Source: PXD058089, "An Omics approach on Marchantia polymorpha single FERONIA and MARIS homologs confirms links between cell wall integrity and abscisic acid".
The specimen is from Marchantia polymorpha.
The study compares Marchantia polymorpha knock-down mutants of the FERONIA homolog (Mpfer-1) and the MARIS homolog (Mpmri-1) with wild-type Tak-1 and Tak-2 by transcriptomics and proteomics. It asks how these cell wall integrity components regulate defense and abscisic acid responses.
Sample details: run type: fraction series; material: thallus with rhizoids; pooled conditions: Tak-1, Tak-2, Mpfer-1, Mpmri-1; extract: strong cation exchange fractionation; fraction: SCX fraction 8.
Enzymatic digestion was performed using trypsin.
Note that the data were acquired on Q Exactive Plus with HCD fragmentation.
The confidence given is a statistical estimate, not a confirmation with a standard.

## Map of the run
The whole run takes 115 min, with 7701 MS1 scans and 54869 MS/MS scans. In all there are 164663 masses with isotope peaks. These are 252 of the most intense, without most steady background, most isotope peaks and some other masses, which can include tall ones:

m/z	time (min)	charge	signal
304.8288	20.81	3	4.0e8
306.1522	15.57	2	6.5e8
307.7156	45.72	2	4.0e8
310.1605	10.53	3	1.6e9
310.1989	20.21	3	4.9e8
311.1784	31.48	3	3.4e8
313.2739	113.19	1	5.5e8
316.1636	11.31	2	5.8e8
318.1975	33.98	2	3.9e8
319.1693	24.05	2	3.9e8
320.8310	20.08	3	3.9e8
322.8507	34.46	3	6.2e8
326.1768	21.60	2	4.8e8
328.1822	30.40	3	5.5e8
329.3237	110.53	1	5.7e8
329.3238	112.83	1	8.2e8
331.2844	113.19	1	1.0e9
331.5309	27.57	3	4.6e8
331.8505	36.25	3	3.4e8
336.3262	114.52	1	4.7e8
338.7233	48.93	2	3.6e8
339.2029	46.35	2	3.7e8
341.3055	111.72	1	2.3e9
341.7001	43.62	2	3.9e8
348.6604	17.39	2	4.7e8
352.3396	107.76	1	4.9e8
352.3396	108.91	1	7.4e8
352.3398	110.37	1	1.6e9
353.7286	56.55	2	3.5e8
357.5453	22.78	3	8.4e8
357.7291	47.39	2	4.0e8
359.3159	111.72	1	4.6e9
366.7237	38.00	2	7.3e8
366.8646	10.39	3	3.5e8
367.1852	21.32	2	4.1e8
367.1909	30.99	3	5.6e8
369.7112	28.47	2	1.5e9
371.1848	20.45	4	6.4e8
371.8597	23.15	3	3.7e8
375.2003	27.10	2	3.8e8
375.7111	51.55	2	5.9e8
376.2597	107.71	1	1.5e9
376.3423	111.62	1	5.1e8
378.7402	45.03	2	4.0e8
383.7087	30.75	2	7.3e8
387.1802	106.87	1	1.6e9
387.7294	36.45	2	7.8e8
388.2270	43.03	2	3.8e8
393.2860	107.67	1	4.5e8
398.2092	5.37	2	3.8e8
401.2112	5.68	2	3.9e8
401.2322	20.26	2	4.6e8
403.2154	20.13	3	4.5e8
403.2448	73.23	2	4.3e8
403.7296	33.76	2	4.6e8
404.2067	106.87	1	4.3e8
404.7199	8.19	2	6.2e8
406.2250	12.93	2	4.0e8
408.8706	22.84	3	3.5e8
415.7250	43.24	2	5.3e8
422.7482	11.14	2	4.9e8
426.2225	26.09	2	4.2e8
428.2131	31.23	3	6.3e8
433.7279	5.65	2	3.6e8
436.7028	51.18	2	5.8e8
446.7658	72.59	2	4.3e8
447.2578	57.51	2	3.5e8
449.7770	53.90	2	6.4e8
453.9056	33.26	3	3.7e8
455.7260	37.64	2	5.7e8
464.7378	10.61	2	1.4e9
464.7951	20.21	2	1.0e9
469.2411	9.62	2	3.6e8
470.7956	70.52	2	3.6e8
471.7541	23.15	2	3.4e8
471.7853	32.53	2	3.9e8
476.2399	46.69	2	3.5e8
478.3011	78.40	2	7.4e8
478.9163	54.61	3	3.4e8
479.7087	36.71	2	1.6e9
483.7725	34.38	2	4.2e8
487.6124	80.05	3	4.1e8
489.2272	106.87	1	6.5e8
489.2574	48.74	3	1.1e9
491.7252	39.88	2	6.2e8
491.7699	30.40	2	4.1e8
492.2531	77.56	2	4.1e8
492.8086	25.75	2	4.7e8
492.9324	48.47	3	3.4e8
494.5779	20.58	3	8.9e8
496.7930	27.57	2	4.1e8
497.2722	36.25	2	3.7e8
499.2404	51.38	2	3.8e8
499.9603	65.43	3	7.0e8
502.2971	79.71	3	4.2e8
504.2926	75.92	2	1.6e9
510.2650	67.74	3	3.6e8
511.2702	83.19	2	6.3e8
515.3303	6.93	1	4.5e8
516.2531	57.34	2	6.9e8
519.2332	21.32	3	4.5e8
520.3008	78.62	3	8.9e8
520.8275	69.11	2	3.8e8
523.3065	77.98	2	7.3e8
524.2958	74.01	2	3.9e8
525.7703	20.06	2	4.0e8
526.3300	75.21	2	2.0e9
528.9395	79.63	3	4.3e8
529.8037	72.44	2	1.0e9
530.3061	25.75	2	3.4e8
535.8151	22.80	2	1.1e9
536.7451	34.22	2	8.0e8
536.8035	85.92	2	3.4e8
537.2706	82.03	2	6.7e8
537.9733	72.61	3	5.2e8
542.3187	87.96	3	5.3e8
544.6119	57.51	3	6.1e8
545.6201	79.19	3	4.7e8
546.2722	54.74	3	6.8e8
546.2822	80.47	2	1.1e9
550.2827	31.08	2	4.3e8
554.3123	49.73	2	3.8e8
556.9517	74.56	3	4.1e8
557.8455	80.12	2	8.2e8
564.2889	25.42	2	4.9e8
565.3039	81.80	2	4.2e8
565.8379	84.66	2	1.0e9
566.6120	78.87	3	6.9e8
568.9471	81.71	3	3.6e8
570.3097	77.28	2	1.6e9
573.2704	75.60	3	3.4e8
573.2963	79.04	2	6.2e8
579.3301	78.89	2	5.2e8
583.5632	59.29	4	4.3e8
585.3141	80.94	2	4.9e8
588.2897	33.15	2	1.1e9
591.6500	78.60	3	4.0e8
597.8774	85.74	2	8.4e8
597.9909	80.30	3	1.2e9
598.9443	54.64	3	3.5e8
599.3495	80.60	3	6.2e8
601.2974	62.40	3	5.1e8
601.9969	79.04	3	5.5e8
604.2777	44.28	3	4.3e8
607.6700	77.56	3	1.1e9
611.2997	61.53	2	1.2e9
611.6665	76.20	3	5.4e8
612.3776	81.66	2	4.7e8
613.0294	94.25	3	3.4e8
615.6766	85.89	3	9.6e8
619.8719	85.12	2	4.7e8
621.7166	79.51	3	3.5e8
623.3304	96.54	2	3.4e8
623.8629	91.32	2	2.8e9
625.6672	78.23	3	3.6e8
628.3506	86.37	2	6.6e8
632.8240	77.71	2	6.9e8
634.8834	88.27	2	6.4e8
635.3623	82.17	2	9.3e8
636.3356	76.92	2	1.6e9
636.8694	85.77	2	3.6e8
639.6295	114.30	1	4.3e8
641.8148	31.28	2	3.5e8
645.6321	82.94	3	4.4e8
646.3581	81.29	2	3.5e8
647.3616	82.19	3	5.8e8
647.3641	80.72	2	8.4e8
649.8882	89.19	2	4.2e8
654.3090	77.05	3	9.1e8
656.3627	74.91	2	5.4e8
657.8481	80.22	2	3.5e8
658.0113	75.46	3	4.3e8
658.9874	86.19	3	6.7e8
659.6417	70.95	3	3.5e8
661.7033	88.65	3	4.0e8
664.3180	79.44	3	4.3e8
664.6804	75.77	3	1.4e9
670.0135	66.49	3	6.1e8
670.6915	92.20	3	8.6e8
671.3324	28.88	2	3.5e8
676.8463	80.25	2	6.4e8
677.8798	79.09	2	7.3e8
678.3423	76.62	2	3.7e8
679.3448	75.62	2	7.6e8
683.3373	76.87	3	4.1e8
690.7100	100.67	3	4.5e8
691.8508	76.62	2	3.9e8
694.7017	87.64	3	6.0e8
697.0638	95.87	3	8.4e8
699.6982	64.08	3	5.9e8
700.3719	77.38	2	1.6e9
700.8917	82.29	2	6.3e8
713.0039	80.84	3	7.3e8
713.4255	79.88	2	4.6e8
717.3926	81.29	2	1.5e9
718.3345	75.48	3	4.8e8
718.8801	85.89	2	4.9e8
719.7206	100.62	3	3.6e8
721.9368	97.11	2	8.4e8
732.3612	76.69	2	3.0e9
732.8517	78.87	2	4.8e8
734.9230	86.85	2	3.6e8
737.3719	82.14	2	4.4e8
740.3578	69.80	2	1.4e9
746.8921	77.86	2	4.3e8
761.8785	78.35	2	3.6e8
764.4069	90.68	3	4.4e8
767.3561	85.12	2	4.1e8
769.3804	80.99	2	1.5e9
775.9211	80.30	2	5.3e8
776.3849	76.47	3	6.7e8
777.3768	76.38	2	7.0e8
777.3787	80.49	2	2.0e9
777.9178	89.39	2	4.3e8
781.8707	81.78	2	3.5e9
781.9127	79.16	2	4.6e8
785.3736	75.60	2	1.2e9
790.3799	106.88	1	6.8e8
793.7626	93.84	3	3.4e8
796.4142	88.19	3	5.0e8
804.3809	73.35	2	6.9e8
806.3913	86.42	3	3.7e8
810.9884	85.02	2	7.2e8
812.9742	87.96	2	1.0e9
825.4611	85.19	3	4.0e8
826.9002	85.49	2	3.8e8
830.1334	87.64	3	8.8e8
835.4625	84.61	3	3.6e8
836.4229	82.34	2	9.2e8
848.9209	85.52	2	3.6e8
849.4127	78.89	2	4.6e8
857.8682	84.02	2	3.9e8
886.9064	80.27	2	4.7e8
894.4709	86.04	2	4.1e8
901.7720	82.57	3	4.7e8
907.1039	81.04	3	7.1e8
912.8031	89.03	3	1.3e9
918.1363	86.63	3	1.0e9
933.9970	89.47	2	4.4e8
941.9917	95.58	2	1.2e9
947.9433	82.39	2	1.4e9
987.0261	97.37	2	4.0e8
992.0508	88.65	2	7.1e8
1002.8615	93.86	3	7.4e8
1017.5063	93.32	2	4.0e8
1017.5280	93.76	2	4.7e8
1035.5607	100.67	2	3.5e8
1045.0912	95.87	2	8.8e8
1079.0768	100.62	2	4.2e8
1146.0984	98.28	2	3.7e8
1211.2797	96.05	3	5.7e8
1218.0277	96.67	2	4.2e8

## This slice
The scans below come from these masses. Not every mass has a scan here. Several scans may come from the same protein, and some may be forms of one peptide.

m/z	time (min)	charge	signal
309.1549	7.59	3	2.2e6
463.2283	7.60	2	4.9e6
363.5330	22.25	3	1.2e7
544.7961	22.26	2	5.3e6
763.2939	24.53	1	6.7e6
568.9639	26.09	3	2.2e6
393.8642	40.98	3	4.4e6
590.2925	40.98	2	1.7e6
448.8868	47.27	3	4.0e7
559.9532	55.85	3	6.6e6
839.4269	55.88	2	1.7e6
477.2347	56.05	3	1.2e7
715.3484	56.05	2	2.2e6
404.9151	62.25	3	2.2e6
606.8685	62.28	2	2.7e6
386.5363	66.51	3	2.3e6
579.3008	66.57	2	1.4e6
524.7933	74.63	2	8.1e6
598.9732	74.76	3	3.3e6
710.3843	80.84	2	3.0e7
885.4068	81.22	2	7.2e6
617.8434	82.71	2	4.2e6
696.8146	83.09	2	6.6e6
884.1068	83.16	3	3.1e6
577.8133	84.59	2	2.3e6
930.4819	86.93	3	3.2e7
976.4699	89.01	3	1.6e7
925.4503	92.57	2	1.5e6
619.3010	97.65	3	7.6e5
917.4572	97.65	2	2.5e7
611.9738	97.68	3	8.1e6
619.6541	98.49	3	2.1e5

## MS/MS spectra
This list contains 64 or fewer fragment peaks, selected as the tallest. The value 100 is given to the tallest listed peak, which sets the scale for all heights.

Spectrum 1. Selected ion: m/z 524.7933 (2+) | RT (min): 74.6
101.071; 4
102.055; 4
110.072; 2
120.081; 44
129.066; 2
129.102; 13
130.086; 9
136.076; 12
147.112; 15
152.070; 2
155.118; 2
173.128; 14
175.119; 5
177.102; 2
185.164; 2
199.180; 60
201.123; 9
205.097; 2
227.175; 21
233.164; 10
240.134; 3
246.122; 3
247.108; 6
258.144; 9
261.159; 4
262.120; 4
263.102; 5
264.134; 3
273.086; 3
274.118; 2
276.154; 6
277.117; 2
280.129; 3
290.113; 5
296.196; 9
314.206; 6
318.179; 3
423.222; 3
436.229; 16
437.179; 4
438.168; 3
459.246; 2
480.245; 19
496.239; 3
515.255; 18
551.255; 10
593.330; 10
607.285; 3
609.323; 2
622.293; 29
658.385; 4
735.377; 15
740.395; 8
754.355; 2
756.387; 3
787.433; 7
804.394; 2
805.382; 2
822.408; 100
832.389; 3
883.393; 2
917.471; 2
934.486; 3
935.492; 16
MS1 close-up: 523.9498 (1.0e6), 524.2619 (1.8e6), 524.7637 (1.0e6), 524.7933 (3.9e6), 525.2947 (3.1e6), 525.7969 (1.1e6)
Peaks accounted for: {"175.119": "y1 +R", "436.229": "y3 +NF", "551.255": "y4 +D", "622.293": "y5 +A", "735.377": "y6 +L", "822.408": "y7 +S", "935.492": "y8 +L", "227.175": "b2 +IL", "314.206": "b3 +S", "804.394": "y7-H2O", "805.382": "y7-NH3", "459.246": "y8-H2O++", "296.196": "b3-H2O", "199.180": "a2", "173.128": "LS-CO internal", "201.123": "LS internal", "262.120": "NF internal", "120.081": "imm. F"}
Top hit: ILSLADNFR
Confidence: 0.99
From: cysteine--tRNA ligase (AXG93_2015s1170, A0A176W2Y4)

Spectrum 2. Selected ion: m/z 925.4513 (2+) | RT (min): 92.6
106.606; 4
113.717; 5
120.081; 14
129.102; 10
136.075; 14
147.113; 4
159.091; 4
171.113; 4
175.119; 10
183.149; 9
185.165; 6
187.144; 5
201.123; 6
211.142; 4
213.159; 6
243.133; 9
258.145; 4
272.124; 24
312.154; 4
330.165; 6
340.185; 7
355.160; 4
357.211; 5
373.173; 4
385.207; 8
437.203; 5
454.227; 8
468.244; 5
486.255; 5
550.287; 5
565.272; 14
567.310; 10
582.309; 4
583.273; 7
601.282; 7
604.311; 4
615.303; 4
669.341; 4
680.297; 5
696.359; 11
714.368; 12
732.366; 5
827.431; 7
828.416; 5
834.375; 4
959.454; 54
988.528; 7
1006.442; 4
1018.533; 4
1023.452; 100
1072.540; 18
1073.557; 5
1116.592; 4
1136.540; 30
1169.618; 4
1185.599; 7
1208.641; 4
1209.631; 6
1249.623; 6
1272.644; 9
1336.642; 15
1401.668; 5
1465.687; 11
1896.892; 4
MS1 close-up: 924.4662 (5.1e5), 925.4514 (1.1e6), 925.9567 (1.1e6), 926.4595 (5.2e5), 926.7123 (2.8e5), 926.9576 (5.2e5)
Peaks accounted for: {"175.119": "y1 +R", "565.272": "y4 +NFE", "680.297": "y5 +D", "1023.452": "y8 +PM(ox)V", "1136.540": "y9 +L", "1249.623": "y10 +L", "1336.642": "y11 +S", "1465.687": "y12 +E", "272.124": "b3 +GDV", "385.207": "b4 +I", "601.282": "b6 +ES", "714.368": "b7 +L", "959.454": "y8-CH4SO", "1072.540": "y9-CH4SO", "583.273": "b6-H2O", "696.359": "b7-H2O", "357.211": "a4", "183.149": "LP-CO internal", "185.165": "VI-CO internal", "201.123": "SL internal", "211.142": "LP internal", "213.159": "VI internal", "243.133": "IE internal", "312.154": "IES-H2O internal", "330.165": "IES internal", "120.081": "imm. F"}
Top hit: GDVIESLLPM(ox)VDNFER
Confidence: 0.99
From: GrpE protein homolog (AXG93_2772s1130, A0A176WGI7)

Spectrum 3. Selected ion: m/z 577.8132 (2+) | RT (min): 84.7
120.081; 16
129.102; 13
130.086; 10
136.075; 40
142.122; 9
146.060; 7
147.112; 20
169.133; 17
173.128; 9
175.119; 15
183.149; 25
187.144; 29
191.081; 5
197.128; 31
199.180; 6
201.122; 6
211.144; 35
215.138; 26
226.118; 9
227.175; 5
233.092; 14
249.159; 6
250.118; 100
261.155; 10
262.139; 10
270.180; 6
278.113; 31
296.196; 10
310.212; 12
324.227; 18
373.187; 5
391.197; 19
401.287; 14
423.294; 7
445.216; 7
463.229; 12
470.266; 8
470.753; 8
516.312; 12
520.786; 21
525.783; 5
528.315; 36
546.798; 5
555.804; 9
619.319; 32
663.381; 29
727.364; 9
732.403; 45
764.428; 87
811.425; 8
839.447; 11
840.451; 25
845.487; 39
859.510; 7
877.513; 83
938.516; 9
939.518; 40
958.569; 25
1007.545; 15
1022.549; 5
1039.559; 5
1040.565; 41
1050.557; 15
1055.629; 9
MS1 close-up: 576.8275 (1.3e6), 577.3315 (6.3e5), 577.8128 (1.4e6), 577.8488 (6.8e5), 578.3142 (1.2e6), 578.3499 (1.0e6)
Peaks accounted for: {"175.119": "y1 +R", "401.287": "y3 +II", "516.312": "y4 +D", "663.381": "y5 +F", "764.428": "y6 +T", "877.513": "y7 +L", "1040.565": "y8 +Y", "520.786": "y8++", "278.113": "b2 +NY", "391.197": "b3 +L", "373.187": "b3-H2O", "250.118": "a2", "187.144": "LT-CO internal", "197.128": "LT-H2O internal", "199.180": "II-CO internal", "215.138": "LT internal", "227.175": "II internal", "120.081": "imm. F", "136.075": "imm. Y"}
Top hit: NYLTFDIIR
Confidence: 0.99
From: cysteine--tRNA ligase (AXG93_2015s1170, A0A176W2Y4)

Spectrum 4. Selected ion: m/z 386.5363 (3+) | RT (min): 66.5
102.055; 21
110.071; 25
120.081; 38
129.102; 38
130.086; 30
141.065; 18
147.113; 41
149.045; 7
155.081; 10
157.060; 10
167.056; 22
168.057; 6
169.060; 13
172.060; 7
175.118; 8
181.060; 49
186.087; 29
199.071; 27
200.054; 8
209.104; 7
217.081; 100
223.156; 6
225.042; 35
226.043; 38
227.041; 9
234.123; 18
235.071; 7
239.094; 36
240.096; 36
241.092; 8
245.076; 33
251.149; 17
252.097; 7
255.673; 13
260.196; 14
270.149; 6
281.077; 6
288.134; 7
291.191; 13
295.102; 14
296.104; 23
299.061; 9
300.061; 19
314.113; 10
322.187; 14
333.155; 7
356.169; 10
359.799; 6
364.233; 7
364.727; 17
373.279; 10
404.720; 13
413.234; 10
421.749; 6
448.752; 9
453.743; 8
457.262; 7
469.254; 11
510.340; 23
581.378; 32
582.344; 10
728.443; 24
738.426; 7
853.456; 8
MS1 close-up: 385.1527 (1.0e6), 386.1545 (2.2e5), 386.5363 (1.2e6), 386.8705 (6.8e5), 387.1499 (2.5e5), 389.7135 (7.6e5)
Peaks accounted for: {"147.113": "y1 +K", "260.196": "y2 +L", "373.279": "y3 +L", "510.340": "y4 +H", "255.673": "y4++", "581.378": "y5 +A", "291.191": "y5++", "728.443": "y6 +F", "364.727": "y6++", "421.749": "y7++ +N", "457.262": "y8++ +A", "245.076": "b2 +DE", "129.102": "y1-H2O", "130.086": "y1-NH3", "413.234": "y7-NH3++", "448.752": "y8-NH3++", "217.081": "a2", "322.187": "AHL internal", "333.155": "ANF internal", "356.169": "FAH internal", "364.233": "HLL internal", "469.254": "FAHL internal", "102.055": "imm. E", "110.071": "imm. H", "120.081": "imm. F"}
Top hit: DEANFAHLLK
Confidence: 0.99
From: SAC domain-containing protein (Mp_1g01680, A0AAF6AKG3)

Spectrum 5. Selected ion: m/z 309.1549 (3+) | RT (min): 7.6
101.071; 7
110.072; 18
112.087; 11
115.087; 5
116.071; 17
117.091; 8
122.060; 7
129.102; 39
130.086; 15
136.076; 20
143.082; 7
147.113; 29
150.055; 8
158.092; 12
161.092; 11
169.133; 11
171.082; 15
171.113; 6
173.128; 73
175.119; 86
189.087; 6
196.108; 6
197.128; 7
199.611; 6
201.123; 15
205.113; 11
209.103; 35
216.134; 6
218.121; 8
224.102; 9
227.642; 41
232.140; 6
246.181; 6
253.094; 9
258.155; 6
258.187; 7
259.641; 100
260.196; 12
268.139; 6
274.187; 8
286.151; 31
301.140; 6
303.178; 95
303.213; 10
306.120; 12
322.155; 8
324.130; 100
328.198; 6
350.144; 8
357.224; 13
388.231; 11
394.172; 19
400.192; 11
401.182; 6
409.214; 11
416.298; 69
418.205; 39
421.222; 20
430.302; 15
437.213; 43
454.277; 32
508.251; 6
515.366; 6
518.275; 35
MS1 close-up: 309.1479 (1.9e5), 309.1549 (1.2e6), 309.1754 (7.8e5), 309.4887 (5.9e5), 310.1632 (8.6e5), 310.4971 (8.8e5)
Peaks accounted for: {"175.119": "y1 +R", "303.178": "y2 +Q", "418.205": "y3 +D", "209.103": "b2 +AH", "324.130": "b3 +D", "437.213": "b4 +L", "508.251": "b5 +A", "158.092": "y1-NH3", "286.151": "y2-NH3", "400.192": "y3-H2O", "401.182": "y3-NH3", "306.120": "b3-H2O", "101.071": "imm. Q", "110.072": "imm. H", "112.087": "imm. R-NH3"}
Top hit: AHDLADQR
Confidence: 0.99
From: SAC domain-containing protein (Mp_1g01680, A0AAF6AKG3)

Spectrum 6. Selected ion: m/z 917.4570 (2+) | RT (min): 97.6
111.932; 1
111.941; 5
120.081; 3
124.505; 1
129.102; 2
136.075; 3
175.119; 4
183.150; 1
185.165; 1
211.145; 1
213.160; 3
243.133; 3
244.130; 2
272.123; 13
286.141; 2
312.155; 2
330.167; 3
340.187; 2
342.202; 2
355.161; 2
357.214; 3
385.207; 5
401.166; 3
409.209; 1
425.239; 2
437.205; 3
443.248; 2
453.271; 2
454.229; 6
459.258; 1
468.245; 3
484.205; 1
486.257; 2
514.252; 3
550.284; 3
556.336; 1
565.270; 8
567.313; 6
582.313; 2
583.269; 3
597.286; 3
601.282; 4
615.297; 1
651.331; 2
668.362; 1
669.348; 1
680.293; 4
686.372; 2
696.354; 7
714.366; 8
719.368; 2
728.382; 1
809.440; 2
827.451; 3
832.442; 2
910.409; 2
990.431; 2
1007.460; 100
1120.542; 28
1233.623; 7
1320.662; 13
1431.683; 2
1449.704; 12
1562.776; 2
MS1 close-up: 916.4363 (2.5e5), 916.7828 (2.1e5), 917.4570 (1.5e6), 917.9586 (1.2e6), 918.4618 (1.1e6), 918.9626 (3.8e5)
Against scan 2, this peptide measures about 15.99 Da lighter. The peaks in common include scan 2's b3, b4, b6, b7, y1, y4 and y5. Shifted by that mass: that scan's y8 to 1007.460, y9 to 1120.542, y10 to 1233.623, y11 to 1320.662, y12 to 1449.704.
Peaks accounted for: {"175.119": "y1 +R", "565.270": "y4 +NFE", "680.293": "y5 +D", "910.409": "y7 +MV", "1007.460": "y8 +P", "1120.542": "y9 +L", "1233.623": "y10 +L", "1320.662": "y11 +S", "1449.704": "y12 +E", "1562.776": "y13 +I", "272.123": "b3 +GDV", "385.207": "b4 +I", "514.252": "b5 +E", "601.282": "b6 +S", "714.366": "b7 +L", "827.451": "b8 +L", "990.431": "y8-NH3", "1431.683": "y12-H2O", "583.269": "b6-H2O", "696.354": "b7-H2O", "809.440": "b8-H2O", "244.130": "a3", "357.214": "a4", "486.257": "a5", "686.372": "a7", "183.150": "LP-CO internal", "185.165": "VI-CO internal", "211.145": "LP internal", "213.160": "VI internal", "243.133": "IE internal", "312.155": "IES-H2O internal", "330.167": "IES internal", "342.202": "VIE internal", "443.248": "IESL internal", "120.081": "imm. F"}
Top hit: GDVIESLLPMVDNFER
Confidence: 0.99
From: GrpE protein homolog (AXG93_2772s1130, A0A176WGI7)

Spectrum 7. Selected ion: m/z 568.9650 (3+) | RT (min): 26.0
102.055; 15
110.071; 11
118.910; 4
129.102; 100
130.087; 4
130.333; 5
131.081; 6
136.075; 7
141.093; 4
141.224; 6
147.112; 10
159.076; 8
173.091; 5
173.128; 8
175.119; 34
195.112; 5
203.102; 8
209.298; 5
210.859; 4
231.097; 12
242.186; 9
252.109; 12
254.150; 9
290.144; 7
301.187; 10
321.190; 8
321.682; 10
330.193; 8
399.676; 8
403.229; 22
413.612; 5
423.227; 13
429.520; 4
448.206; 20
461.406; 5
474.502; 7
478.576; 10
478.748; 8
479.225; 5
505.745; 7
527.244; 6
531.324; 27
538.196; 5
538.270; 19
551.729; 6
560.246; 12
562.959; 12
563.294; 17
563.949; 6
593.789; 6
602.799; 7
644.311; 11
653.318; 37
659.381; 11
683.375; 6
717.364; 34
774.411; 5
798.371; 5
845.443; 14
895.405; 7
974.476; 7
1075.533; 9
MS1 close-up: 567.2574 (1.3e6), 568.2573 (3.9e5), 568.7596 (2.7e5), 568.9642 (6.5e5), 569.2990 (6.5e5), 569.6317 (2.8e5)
Peaks accounted for: {"175.119": "y1 +R", "290.144": "y2 +D", "403.229": "y3 +I", "531.324": "y4 +K", "659.381": "y5 +Q", "330.193": "y5++", "845.443": "y7 +GE", "423.227": "y7++", "974.476": "y8 +E", "1075.533": "y9 +T", "538.270": "y9++", "602.799": "y10++ +E", "653.318": "y11++ +T", "717.364": "y12++ +K", "478.576": "y12+++", "159.076": "b2 +AS", "321.190": "y5-H2O++", "321.682": "y5-NH3++", "478.748": "y8-H2O++", "593.789": "y10-H2O++", "644.311": "y11-H2O++", "254.150": "b3-H2O", "131.081": "a2", "562.959": "prec-H2O+++", "563.294": "prec-NH3+++", "203.102": "TE-CO internal", "231.097": "TE internal", "242.186": "IK internal", "102.055": "imm. E"}
Top hit: ASIKTETEGEQKIDR
Confidence: 0.99
From: GrpE protein homolog (AXG93_2772s1130, A0A176WGI7)

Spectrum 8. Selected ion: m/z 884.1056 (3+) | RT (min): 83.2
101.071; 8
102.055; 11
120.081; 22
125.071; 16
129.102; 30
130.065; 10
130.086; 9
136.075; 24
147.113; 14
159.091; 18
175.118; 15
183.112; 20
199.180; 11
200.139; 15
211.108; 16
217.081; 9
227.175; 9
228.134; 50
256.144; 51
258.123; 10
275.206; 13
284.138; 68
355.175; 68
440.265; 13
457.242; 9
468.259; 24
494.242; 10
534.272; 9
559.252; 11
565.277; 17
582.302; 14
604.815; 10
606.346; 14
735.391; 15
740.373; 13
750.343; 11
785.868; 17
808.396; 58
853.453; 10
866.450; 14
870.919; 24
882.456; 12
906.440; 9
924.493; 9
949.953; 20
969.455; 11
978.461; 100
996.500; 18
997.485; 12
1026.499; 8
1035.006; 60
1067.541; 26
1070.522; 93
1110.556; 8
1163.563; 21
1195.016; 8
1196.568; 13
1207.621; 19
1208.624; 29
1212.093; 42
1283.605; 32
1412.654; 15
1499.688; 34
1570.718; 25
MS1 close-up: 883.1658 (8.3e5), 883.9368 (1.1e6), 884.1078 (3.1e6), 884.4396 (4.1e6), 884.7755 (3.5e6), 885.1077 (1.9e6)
Peaks accounted for: {"147.113": "y1 +K", "275.206": "y2 +K", "606.346": "y5 +TTE", "735.391": "y6 +E", "882.456": "y7 +F", "996.500": "y8 +N", "1067.541": "y9 +A", "534.272": "y9++", "1196.568": "y10 +E", "1283.605": "y11 +S", "1412.654": "y12 +E", "1499.688": "y13 +S", "750.343": "y13++", "1570.718": "y14 +A", "785.868": "y14++", "870.919": "y16++ +GL", "906.440": "y17++ +A", "949.953": "y18++ +S", "978.461": "y19++ +G", "1035.006": "y20++ +I", "1070.522": "y21++ +A", "1163.563": "y22++ +W", "1212.093": "y23++ +P", "808.396": "y23+++", "228.134": "b2 +LN", "582.302": "b5 +PWA", "129.102": "y1-H2O", "130.086": "y1-NH3", "969.455": "y19-H2O++", "1026.499": "y20-NH3++", "211.108": "b2-NH3", "494.242": "b4-NH3", "565.277": "b5-NH3", "200.139": "a2", "217.081": "SE internal", "256.144": "PW-CO internal", "258.123": "WA internal", "284.138": "PW internal", "355.175": "PWA internal", "468.259": "PWAI internal", "102.055": "imm. E", "120.081": "imm. F", "159.091": "imm. W"}
Top hit: LNPWAIGSAGLASESEANFETTEKK
Confidence: 0.99
From: cysteine--tRNA ligase (AXG93_2015s1170, A0A176W2Y4)

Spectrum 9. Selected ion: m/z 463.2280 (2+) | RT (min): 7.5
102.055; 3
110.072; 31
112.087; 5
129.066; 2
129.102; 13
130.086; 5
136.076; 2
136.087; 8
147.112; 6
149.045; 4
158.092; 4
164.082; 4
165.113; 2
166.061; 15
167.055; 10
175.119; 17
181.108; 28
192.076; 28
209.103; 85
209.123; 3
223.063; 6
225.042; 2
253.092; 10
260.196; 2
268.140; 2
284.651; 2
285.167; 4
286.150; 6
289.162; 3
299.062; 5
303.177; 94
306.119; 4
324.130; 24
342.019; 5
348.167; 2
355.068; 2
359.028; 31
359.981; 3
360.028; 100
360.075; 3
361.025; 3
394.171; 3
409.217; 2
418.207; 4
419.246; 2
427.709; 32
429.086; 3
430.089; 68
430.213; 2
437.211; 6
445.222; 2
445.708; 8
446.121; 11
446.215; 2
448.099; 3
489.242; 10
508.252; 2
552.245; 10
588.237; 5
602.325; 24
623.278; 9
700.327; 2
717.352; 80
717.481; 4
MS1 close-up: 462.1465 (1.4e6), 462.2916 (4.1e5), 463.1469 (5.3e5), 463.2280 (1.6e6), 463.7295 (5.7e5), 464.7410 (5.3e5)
Same neutral mass as scan 5, in a different charge state and at about the same time. Shared peaks include that scan's b2, b3, b4, b5, y1, y2 and y3.
Peaks accounted for: {"175.119": "y1 +R", "303.177": "y2 +Q", "418.207": "y3 +D", "489.242": "y4 +A", "602.325": "y5 +L", "717.352": "y6 +D", "427.709": "y7++ +H", "209.103": "b2 +AH", "324.130": "b3 +D", "437.211": "b4 +L", "508.252": "b5 +A", "623.278": "b6 +D", "158.092": "y1-NH3", "285.167": "y2-H2O", "286.150": "y2-NH3", "700.327": "y6-NH3", "306.119": "b3-H2O", "181.108": "a2", "409.217": "a4", "253.092": "HD internal", "110.072": "imm. H", "112.087": "imm. R-NH3"}
Top hit: AHDLADQR
Confidence: 0.99
From: SAC domain-containing protein (Mp_1g01680, A0AAF6AKG3)

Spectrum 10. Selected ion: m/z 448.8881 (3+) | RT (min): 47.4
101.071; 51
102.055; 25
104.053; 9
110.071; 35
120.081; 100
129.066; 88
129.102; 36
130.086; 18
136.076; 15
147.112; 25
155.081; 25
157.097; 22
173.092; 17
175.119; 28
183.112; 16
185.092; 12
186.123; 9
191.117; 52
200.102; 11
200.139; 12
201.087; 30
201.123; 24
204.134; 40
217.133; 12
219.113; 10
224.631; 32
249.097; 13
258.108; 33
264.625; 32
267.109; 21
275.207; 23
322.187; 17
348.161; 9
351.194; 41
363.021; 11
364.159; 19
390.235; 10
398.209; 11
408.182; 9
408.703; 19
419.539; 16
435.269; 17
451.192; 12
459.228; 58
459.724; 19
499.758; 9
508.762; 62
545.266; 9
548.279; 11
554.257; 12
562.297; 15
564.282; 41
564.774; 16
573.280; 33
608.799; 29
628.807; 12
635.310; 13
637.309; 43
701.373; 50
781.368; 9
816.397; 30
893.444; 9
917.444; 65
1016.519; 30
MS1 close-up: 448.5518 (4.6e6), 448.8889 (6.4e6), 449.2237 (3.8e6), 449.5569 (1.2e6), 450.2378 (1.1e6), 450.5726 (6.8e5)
Peaks accounted for: {"175.119": "y1 +R", "322.187": "y2 +F", "435.269": "y3 +I", "701.373": "y5 +HE", "351.194": "y5++", "816.397": "y6 +D", "408.703": "y6++", "917.444": "y7 +T", "459.228": "y7++", "1016.519": "y8 +V", "508.762": "y8++", "573.280": "y9++ +E", "608.799": "y10++ +A", "637.309": "y11++ +G", "129.066": "b2 +AG", "200.102": "b3 +A", "499.758": "y8-H2O++", "564.282": "y9-H2O++", "564.774": "y9-NH3++", "628.807": "y11-NH3++", "101.071": "a2", "173.092": "AE-CO internal", "183.112": "VT-H2O internal", "201.087": "AE internal", "201.123": "VT internal", "249.097": "HE-H2O internal", "258.108": "GAE internal", "267.109": "HE internal", "102.055": "imm. E", "110.071": "imm. H", "120.081": "imm. F"}
Top hit: AGAEVTDHEIFR
Confidence: 0.99
From: cysteine--tRNA ligase (AXG93_2015s1170, A0A176W2Y4)

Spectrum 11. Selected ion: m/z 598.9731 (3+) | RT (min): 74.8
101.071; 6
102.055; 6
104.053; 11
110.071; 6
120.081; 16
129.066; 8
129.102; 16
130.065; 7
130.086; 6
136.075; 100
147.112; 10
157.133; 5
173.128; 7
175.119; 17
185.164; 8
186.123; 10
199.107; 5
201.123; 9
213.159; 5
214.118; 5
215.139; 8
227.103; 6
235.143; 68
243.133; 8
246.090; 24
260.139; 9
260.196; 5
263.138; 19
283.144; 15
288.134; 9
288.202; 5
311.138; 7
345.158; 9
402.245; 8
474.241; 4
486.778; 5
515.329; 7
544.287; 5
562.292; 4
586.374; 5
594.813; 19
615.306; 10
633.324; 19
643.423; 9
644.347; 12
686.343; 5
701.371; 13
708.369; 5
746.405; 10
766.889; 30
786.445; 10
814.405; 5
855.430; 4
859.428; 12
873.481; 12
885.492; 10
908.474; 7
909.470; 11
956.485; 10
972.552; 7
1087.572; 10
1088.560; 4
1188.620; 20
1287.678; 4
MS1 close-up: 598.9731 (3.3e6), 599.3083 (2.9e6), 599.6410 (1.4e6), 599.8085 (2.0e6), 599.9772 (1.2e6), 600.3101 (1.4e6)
Peaks accounted for: {"175.119": "y1 +R", "402.245": "y3 +IN", "515.329": "y4 +I", "643.423": "y5 +K", "873.481": "y7 +DD", "972.552": "y8 +V", "486.778": "y8++", "1087.572": "y9 +D", "544.287": "y9++", "1188.620": "y10 +T", "594.813": "y10++", "1287.678": "y11 +V", "644.347": "y11++", "701.371": "y12++ +N", "766.889": "y13++ +M", "263.138": "b2 +YV", "235.143": "a2", "173.128": "VT-CO internal", "186.123": "NV-CO internal", "201.123": "VT internal", "214.118": "NV internal", "246.090": "MN internal", "345.158": "VMN internal", "104.053": "imm. M", "136.075": "imm. Y"}
Top hit: YVMNVTDVDDKIINR
Confidence: 0.99
From: cysteine--tRNA ligase (AXG93_2015s1170, A0A176W2Y4)

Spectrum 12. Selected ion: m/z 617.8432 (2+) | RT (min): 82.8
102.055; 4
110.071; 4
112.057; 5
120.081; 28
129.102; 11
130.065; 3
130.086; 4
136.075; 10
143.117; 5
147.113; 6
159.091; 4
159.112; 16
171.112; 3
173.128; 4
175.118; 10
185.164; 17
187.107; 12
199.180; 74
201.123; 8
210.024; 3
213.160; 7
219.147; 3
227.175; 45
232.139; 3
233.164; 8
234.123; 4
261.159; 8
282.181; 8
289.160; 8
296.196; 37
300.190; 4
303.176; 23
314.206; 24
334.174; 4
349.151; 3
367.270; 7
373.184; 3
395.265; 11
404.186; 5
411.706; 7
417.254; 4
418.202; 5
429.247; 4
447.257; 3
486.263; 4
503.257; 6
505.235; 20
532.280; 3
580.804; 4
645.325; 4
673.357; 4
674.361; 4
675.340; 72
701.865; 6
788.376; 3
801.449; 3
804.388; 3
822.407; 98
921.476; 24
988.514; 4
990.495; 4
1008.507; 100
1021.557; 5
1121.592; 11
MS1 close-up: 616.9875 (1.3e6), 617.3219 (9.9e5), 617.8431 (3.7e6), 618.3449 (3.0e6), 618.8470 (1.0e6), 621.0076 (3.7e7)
Peaks accounted for: {"175.118": "y1 +R", "232.139": "y2 +G", "303.176": "y3 +A", "418.202": "y4 +D", "505.235": "y5 +S", "675.340": "y7 +GL", "822.407": "y8 +F", "411.706": "y8++", "921.476": "y9 +V", "1008.507": "y10 +S", "1121.592": "y11 +L", "227.175": "b2 +IL", "314.206": "b3 +S", "990.495": "y10-H2O", "296.196": "b3-H2O", "395.265": "b4-H2O", "199.180": "a2", "143.117": "GL-CO internal", "159.112": "SV-CO internal", "171.112": "GL internal", "173.128": "LS-CO internal", "187.107": "SV internal", "201.123": "LS internal", "282.181": "LSV-H2O internal", "300.190": "LSV internal", "334.174": "SVF internal", "447.257": "LSVF internal", "120.081": "imm. F"}
Top hit: ILSVFGLSDAGR
Confidence: 0.99
From: cysteine--tRNA ligase (AXG93_2015s1170, A0A176W2Y4)

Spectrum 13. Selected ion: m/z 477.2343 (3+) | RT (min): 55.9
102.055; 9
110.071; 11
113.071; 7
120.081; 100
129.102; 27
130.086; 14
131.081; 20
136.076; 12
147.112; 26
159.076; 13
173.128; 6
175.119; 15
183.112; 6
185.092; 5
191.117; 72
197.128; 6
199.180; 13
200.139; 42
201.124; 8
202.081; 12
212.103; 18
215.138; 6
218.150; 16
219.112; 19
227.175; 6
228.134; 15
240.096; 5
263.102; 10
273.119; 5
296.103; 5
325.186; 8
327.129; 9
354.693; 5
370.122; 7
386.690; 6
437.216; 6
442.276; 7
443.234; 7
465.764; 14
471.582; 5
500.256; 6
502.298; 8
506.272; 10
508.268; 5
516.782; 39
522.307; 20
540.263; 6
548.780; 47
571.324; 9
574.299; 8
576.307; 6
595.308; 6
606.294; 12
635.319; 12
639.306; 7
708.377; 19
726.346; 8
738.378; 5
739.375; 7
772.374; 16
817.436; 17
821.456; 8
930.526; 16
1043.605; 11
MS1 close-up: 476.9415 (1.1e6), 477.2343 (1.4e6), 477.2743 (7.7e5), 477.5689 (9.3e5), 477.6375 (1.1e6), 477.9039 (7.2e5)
Peaks accounted for: {"175.119": "y1 +R", "506.272": "y4 +AIM(ox)", "635.319": "y5 +E", "772.374": "y6 +H", "386.690": "y6++", "443.234": "y7++ +L", "500.256": "y8++ +N", "548.780": "y9++ +P", "606.294": "y10++ +D", "219.112": "b2 +AF", "442.276": "y4-CH4SO", "708.377": "y6-CH4SO", "354.693": "y6-CH4SO++", "821.456": "y7-CH4SO", "516.782": "y9-CH4SO++", "540.263": "y9-NH3++", "574.299": "y10-CH4SO++", "191.117": "a2", "325.186": "PNL internal", "327.129": "DPN internal", "102.055": "imm. E", "110.071": "imm. H", "120.081": "imm. F"}
Top hit: AFDPNLHEAIM(ox)R
Confidence: 0.99
From: GrpE protein homolog (AXG93_2772s1130, A0A176WGI7)
Likely also present: ASNILLNDKLEAK, charge 3, m/z 476.94; its peaks: y1 147.112, b2 159.076, y2 218.150, b3 273.119, y7 817.436, y8 930.526, y9 1043.605

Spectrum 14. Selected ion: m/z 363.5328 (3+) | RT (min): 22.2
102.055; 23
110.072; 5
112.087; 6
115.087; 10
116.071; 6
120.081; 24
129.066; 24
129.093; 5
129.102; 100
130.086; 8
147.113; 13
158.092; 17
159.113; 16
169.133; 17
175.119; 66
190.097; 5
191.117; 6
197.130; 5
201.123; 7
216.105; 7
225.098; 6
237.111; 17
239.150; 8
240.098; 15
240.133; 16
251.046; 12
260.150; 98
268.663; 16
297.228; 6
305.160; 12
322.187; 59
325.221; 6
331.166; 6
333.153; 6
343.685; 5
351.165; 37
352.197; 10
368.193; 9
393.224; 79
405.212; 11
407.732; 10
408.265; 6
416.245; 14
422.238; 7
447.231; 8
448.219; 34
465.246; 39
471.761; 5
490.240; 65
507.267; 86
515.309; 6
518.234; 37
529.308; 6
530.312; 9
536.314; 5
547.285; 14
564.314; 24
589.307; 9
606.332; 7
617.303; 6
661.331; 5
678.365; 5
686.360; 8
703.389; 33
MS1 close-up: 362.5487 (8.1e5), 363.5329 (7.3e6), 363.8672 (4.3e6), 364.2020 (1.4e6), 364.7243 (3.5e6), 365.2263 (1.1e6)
Peaks accounted for: {"175.119": "y1 +R", "322.187": "y2 +F", "393.224": "y3 +A", "507.267": "y4 +N", "606.332": "y5 +V", "703.389": "y6 +P", "352.197": "y6++", "416.245": "y7++ +K", "158.092": "y1-NH3", "305.160": "y2-NH3", "490.240": "y4-NH3", "589.307": "y5-NH3", "686.360": "y6-NH3", "343.685": "y6-NH3++", "407.732": "y7-NH3++", "471.761": "y8-NH3++", "240.098": "b2-H2O", "368.193": "b3-H2O", "465.246": "b4-H2O", "564.314": "b5-H2O", "102.055": "a1", "169.133": "PV-CO internal", "197.130": "PV internal", "325.221": "KPV internal", "333.153": "NAF internal", "112.087": "imm. R-NH3", "120.081": "imm. F"}
Top hit: EQKPVNAFR
Confidence: 0.99
From: Uncharacterized protein (AXG93_115s1880, A0A176W5Z5)

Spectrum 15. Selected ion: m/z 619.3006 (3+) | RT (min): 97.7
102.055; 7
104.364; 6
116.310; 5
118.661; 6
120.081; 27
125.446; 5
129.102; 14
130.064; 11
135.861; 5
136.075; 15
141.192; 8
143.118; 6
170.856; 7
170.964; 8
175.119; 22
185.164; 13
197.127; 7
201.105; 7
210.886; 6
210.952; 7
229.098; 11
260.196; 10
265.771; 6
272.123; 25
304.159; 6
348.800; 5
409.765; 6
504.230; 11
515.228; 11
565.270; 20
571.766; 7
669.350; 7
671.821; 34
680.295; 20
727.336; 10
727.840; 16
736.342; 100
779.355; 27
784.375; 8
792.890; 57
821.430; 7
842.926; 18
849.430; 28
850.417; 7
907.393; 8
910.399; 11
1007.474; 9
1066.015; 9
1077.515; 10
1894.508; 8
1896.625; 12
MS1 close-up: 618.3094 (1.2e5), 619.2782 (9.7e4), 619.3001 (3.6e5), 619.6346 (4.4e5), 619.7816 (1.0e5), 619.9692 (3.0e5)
Peaks accounted for: none made
Top hit: unassigned

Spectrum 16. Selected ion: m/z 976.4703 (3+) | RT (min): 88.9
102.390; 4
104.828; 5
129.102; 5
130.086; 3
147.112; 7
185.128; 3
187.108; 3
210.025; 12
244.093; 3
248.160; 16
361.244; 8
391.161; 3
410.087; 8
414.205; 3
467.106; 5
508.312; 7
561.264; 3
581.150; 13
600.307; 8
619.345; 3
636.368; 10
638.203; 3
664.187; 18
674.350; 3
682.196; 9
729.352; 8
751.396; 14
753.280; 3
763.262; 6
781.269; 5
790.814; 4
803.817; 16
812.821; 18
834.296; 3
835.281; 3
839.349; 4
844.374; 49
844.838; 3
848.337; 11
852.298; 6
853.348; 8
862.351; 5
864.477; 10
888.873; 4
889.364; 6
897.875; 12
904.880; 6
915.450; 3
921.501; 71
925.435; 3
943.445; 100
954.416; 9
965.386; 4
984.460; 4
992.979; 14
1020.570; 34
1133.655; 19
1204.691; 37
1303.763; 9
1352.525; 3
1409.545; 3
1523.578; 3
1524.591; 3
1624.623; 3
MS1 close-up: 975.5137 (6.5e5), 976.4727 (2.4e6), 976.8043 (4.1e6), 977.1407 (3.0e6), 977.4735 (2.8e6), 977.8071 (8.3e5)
Peaks accounted for: none made
Top hit: not identified

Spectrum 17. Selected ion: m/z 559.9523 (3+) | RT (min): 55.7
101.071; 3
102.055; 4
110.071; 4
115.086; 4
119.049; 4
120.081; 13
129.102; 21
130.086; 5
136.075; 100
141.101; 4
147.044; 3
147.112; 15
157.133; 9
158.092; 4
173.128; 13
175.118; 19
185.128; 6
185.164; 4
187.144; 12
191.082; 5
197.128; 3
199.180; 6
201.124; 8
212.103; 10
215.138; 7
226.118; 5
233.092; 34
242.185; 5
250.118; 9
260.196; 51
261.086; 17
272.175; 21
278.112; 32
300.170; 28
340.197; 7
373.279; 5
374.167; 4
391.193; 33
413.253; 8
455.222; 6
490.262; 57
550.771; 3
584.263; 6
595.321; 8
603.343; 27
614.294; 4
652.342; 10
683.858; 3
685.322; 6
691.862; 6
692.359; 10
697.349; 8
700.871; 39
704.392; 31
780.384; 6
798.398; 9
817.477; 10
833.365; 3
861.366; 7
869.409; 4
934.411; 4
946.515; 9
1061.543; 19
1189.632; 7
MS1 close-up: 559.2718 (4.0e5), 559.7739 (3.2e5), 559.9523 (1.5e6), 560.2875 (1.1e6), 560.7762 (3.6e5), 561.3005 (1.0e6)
Peaks accounted for: {"175.118": "y1 +R", "391.193": "y3 +SE", "490.262": "y4 +V", "603.343": "y5 +I", "704.392": "y6 +T", "817.477": "y7 +L", "946.515": "y8 +E", "1061.543": "y9 +D", "1189.632": "y10 +K", "595.321": "y10++", "652.342": "y11++ +N", "700.871": "y12++ +P", "278.112": "b2 +YN", "861.366": "b7", "158.092": "y1-NH3", "374.167": "y3-NH3", "691.862": "y12-H2O++", "692.359": "y12-NH3++", "261.086": "b2-NH3", "250.118": "a2", "187.144": "LT-CO internal", "197.128": "LT-H2O internal", "212.103": "NP internal", "215.138": "LT internal", "340.197": "PNK internal", "455.222": "PNKD internal", "584.263": "PNKDE internal", "697.349": "PNKDEL internal", "102.055": "imm. E", "136.075": "imm. Y"}
Top hit: YNPNKDELTIVSER
Confidence: 0.99
From: Small ribosomal subunit protein mS35 mitochondrial conserved domain-containing protein (AXG93_1712s1720, A0A176W0J8)

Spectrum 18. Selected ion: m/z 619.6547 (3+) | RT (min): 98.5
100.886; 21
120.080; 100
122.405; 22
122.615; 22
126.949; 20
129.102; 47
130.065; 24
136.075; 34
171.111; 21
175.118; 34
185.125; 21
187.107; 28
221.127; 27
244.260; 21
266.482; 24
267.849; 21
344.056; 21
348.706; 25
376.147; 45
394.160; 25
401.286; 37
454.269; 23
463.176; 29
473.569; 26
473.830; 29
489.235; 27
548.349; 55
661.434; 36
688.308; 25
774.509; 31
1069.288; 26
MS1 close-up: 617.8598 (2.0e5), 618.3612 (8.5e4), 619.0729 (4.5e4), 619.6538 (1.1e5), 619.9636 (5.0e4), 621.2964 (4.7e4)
Peaks accounted for: none made
Top hit: no peptide assigned

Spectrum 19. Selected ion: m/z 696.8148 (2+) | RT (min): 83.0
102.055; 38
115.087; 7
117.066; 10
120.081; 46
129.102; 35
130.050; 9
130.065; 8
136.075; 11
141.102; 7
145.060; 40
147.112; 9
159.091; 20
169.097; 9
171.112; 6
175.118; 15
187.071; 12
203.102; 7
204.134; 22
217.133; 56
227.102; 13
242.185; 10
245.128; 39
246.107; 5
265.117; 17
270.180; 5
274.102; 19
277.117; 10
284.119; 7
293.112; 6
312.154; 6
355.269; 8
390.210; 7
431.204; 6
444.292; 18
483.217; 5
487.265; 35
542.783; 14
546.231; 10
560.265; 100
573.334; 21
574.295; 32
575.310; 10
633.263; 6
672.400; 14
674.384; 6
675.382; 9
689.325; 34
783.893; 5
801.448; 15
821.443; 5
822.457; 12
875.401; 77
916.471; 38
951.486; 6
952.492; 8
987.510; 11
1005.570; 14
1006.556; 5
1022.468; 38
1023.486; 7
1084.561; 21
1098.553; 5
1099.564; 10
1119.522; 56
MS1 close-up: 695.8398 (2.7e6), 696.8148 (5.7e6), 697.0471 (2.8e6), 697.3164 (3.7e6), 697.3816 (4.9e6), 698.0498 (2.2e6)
Peaks accounted for: {"147.112": "y1 +K", "204.134": "y2 +G", "390.210": "y3 +W", "487.265": "y4 +P", "574.295": "y5 +S", "689.325": "y6 +D", "875.401": "y7 +W", "1022.468": "y8 +F", "1119.522": "y9 +P", "560.265": "y9++", "145.060": "b2 +SG", "274.102": "b3 +E", "129.102": "y1-H2O", "117.066": "a2", "246.107": "a3", "187.071": "GE internal", "217.133": "PF-CO internal", "227.102": "EP internal", "245.128": "PF internal", "431.204": "PFW internal", "546.231": "PFWD internal", "633.263": "PFWDS internal", "102.055": "imm. E", "120.081": "imm. F", "159.091": "imm. W"}
Top hit: SGEPFWDSPWGK
Confidence: 0.99
From: cysteine--tRNA ligase (AXG93_2015s1170, A0A176W2Y4)

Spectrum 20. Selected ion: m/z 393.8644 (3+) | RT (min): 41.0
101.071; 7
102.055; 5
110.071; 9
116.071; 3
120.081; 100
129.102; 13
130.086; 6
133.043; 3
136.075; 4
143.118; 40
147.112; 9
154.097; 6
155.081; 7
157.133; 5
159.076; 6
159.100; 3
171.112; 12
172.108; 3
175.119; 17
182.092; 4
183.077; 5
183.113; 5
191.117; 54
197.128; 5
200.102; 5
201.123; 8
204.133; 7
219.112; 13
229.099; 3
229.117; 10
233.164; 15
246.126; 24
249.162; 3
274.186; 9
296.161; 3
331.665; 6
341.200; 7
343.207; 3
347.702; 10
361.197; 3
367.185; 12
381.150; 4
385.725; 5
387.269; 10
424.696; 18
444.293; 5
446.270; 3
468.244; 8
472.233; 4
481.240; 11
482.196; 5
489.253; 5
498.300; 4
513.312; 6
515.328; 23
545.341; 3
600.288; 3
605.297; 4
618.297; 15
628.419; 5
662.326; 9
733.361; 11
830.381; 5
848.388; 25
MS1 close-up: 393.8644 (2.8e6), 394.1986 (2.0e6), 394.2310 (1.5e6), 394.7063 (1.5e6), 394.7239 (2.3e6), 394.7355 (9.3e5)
Peaks accounted for: {"147.112": "y1 +K", "204.133": "y2 +G", "468.244": "y4 +TY", "605.297": "y5 +H", "662.326": "y6 +G", "331.665": "y6++", "733.361": "y7 +A", "367.185": "y7++", "848.388": "y8 +D", "424.696": "y8++", "481.240": "y9++ +I", "219.112": "b2 +AF", "129.102": "y1-H2O", "130.086": "y1-NH3", "830.381": "y8-H2O", "472.233": "y9-H2O++", "191.117": "a2", "201.123": "ID-CO internal", "229.117": "ID internal", "381.150": "DAGH internal", "110.071": "imm. H", "120.081": "imm. F", "136.075": "imm. Y"}
Top hit: AFIDAGHTYGK
Confidence: 0.99
From: cysteine--tRNA ligase (AXG93_2015s1170, A0A176W2Y4)

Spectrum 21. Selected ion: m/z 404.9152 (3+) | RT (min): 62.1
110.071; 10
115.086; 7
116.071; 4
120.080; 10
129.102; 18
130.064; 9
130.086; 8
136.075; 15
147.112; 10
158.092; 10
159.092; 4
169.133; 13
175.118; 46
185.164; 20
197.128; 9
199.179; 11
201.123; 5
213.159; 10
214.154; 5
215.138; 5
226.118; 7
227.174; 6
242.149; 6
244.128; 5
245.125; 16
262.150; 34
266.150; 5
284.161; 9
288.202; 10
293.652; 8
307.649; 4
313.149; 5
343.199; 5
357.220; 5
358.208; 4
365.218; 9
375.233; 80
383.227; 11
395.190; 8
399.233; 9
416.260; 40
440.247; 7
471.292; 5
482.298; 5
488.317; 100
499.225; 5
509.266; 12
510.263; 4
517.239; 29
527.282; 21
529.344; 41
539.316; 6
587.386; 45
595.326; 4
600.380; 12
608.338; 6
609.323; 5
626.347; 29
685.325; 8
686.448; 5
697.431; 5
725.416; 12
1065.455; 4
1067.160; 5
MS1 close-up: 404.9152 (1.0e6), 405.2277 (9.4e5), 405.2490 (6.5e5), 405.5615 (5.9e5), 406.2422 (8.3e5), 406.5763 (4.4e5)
Peaks accounted for: {"175.118": "y1 +R", "262.150": "y2 +S", "375.233": "y3 +L", "488.317": "y4 +L", "587.386": "y5 +V", "686.448": "y6 +V", "244.128": "b2 +DK", "440.247": "b4 +PV", "527.282": "b5 +S", "626.347": "b6 +V", "725.416": "b7 +V", "158.092": "y1-NH3", "245.125": "y2-NH3", "357.220": "y3-H2O", "358.208": "y3-NH3", "471.292": "y4-NH3", "226.118": "b2-H2O", "509.266": "b5-H2O", "608.338": "b6-H2O", "609.323": "b6-NH3", "169.133": "PV-CO internal", "185.164": "VL-CO internal", "197.128": "PV internal", "199.179": "LL-CO internal", "201.123": "LS internal", "213.159": "VL internal", "227.174": "LL internal", "266.150": "PVS-H2O internal", "284.161": "PVS internal", "383.227": "PVSV internal", "482.298": "PVSVV internal"}
Top hit: DKPVSVVLLSR
Confidence: 0.98
From: SAC domain-containing protein (Mp_1g01680, A0AAF6AKG3)
Likely also present: DKWSPALQIR, charge 3, m/z 405.23; its peaks: y2 288.202, y3 416.260, b4 517.239, y4 529.344, y5 600.380, b6 685.325, y6 697.431

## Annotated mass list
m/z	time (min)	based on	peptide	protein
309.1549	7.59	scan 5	AHDLADQR	SAC domain-containing protein (A0AAF6AKG3)
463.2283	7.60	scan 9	AHDLADQR	SAC domain-containing protein (A0AAF6AKG3)
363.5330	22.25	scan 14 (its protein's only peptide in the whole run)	EQKPVNAFR	Uncharacterized protein (A0A176W5Z5) (rests on one peptide)
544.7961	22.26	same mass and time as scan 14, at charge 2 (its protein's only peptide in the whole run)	EQKPVNAFR	Uncharacterized protein (A0A176W5Z5) (rests on one peptide)
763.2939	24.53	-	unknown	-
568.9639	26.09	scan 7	ASIKTETEGEQKIDR	GrpE protein homolog (A0A176WGI7)
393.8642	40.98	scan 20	AFIDAGHTYGK	cysteine--tRNA ligase (A0A176W2Y4)
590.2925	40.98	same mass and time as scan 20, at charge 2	AFIDAGHTYGK	cysteine--tRNA ligase (A0A176W2Y4)
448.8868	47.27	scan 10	AGAEVTDHEIFR	cysteine--tRNA ligase (A0A176W2Y4)
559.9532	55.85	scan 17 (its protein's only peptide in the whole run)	YNPNKDELTIVSER	Small ribosomal subunit protein mS35 mitochondrial conserved domain-containing protein (A0A176W0J8) (rests on one peptide)
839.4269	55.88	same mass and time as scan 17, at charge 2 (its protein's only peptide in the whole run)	YNPNKDELTIVSER	Small ribosomal subunit protein mS35 mitochondrial conserved domain-containing protein (A0A176W0J8) (rests on one peptide)
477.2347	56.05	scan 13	AFDPNLHEAIM(ox)R	GrpE protein homolog (A0A176WGI7)
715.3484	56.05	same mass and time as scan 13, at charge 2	AFDPNLHEAIM(ox)R	GrpE protein homolog (A0A176WGI7)
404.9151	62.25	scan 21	DKPVSVVLLSR	SAC domain-containing protein (A0AAF6AKG3)
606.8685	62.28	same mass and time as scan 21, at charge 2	DKPVSVVLLSR	SAC domain-containing protein (A0AAF6AKG3)
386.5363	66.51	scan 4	DEANFAHLLK	SAC domain-containing protein (A0AAF6AKG3)
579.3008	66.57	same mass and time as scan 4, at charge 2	DEANFAHLLK	SAC domain-containing protein (A0AAF6AKG3)
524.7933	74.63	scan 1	ILSLADNFR	cysteine--tRNA ligase (A0A176W2Y4)
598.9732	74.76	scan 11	YVMNVTDVDDKIINR	cysteine--tRNA ligase (A0A176W2Y4)
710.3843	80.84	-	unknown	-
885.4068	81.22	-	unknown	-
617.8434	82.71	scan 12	ILSVFGLSDAGR	cysteine--tRNA ligase (A0A176W2Y4)
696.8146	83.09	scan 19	SGEPFWDSPWGK	cysteine--tRNA ligase (A0A176W2Y4)
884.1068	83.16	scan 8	LNPWAIGSAGLASESEANFETTEKK	cysteine--tRNA ligase (A0A176W2Y4)
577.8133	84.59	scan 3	NYLTFDIIR	cysteine--tRNA ligase (A0A176W2Y4)
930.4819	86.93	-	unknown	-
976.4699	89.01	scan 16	unknown	-
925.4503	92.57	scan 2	GDVIESLLPM(ox)VDNFER	GrpE protein homolog (A0A176WGI7)
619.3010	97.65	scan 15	unknown	-
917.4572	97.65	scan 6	GDVIESLLPMVDNFER	GrpE protein homolog (A0A176WGI7)
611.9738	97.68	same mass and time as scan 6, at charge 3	GDVIESLLPMVDNFER	GrpE protein homolog (A0A176WGI7)
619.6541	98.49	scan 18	unknown	-

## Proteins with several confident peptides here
- Scans 1, 3, 8, 10, 11, 12, 19 and 20: 8 peptides of cysteine--tRNA ligase (AXG93_2015s1170, A0A176W2Y4). These scans cover residues 208-216, 229-243, 359-370, 431-466, 479-490, 701-712 and 761-769 of its 919 residues.
- Scans 2, 6, 7 and 13: 3 peptides of GrpE protein homolog (AXG93_2772s1130, A0A176WGI7). These scans cover residues 177-192, 195-209 and 236-247 of its 308 residues.
- Scans 4, 5, 9 and 21: 3 peptides of SAC domain-containing protein (Mp_1g01680, A0AAF6AKG3). These scans cover residues 136-145, 168-175 and 224-234 of its 605 residues.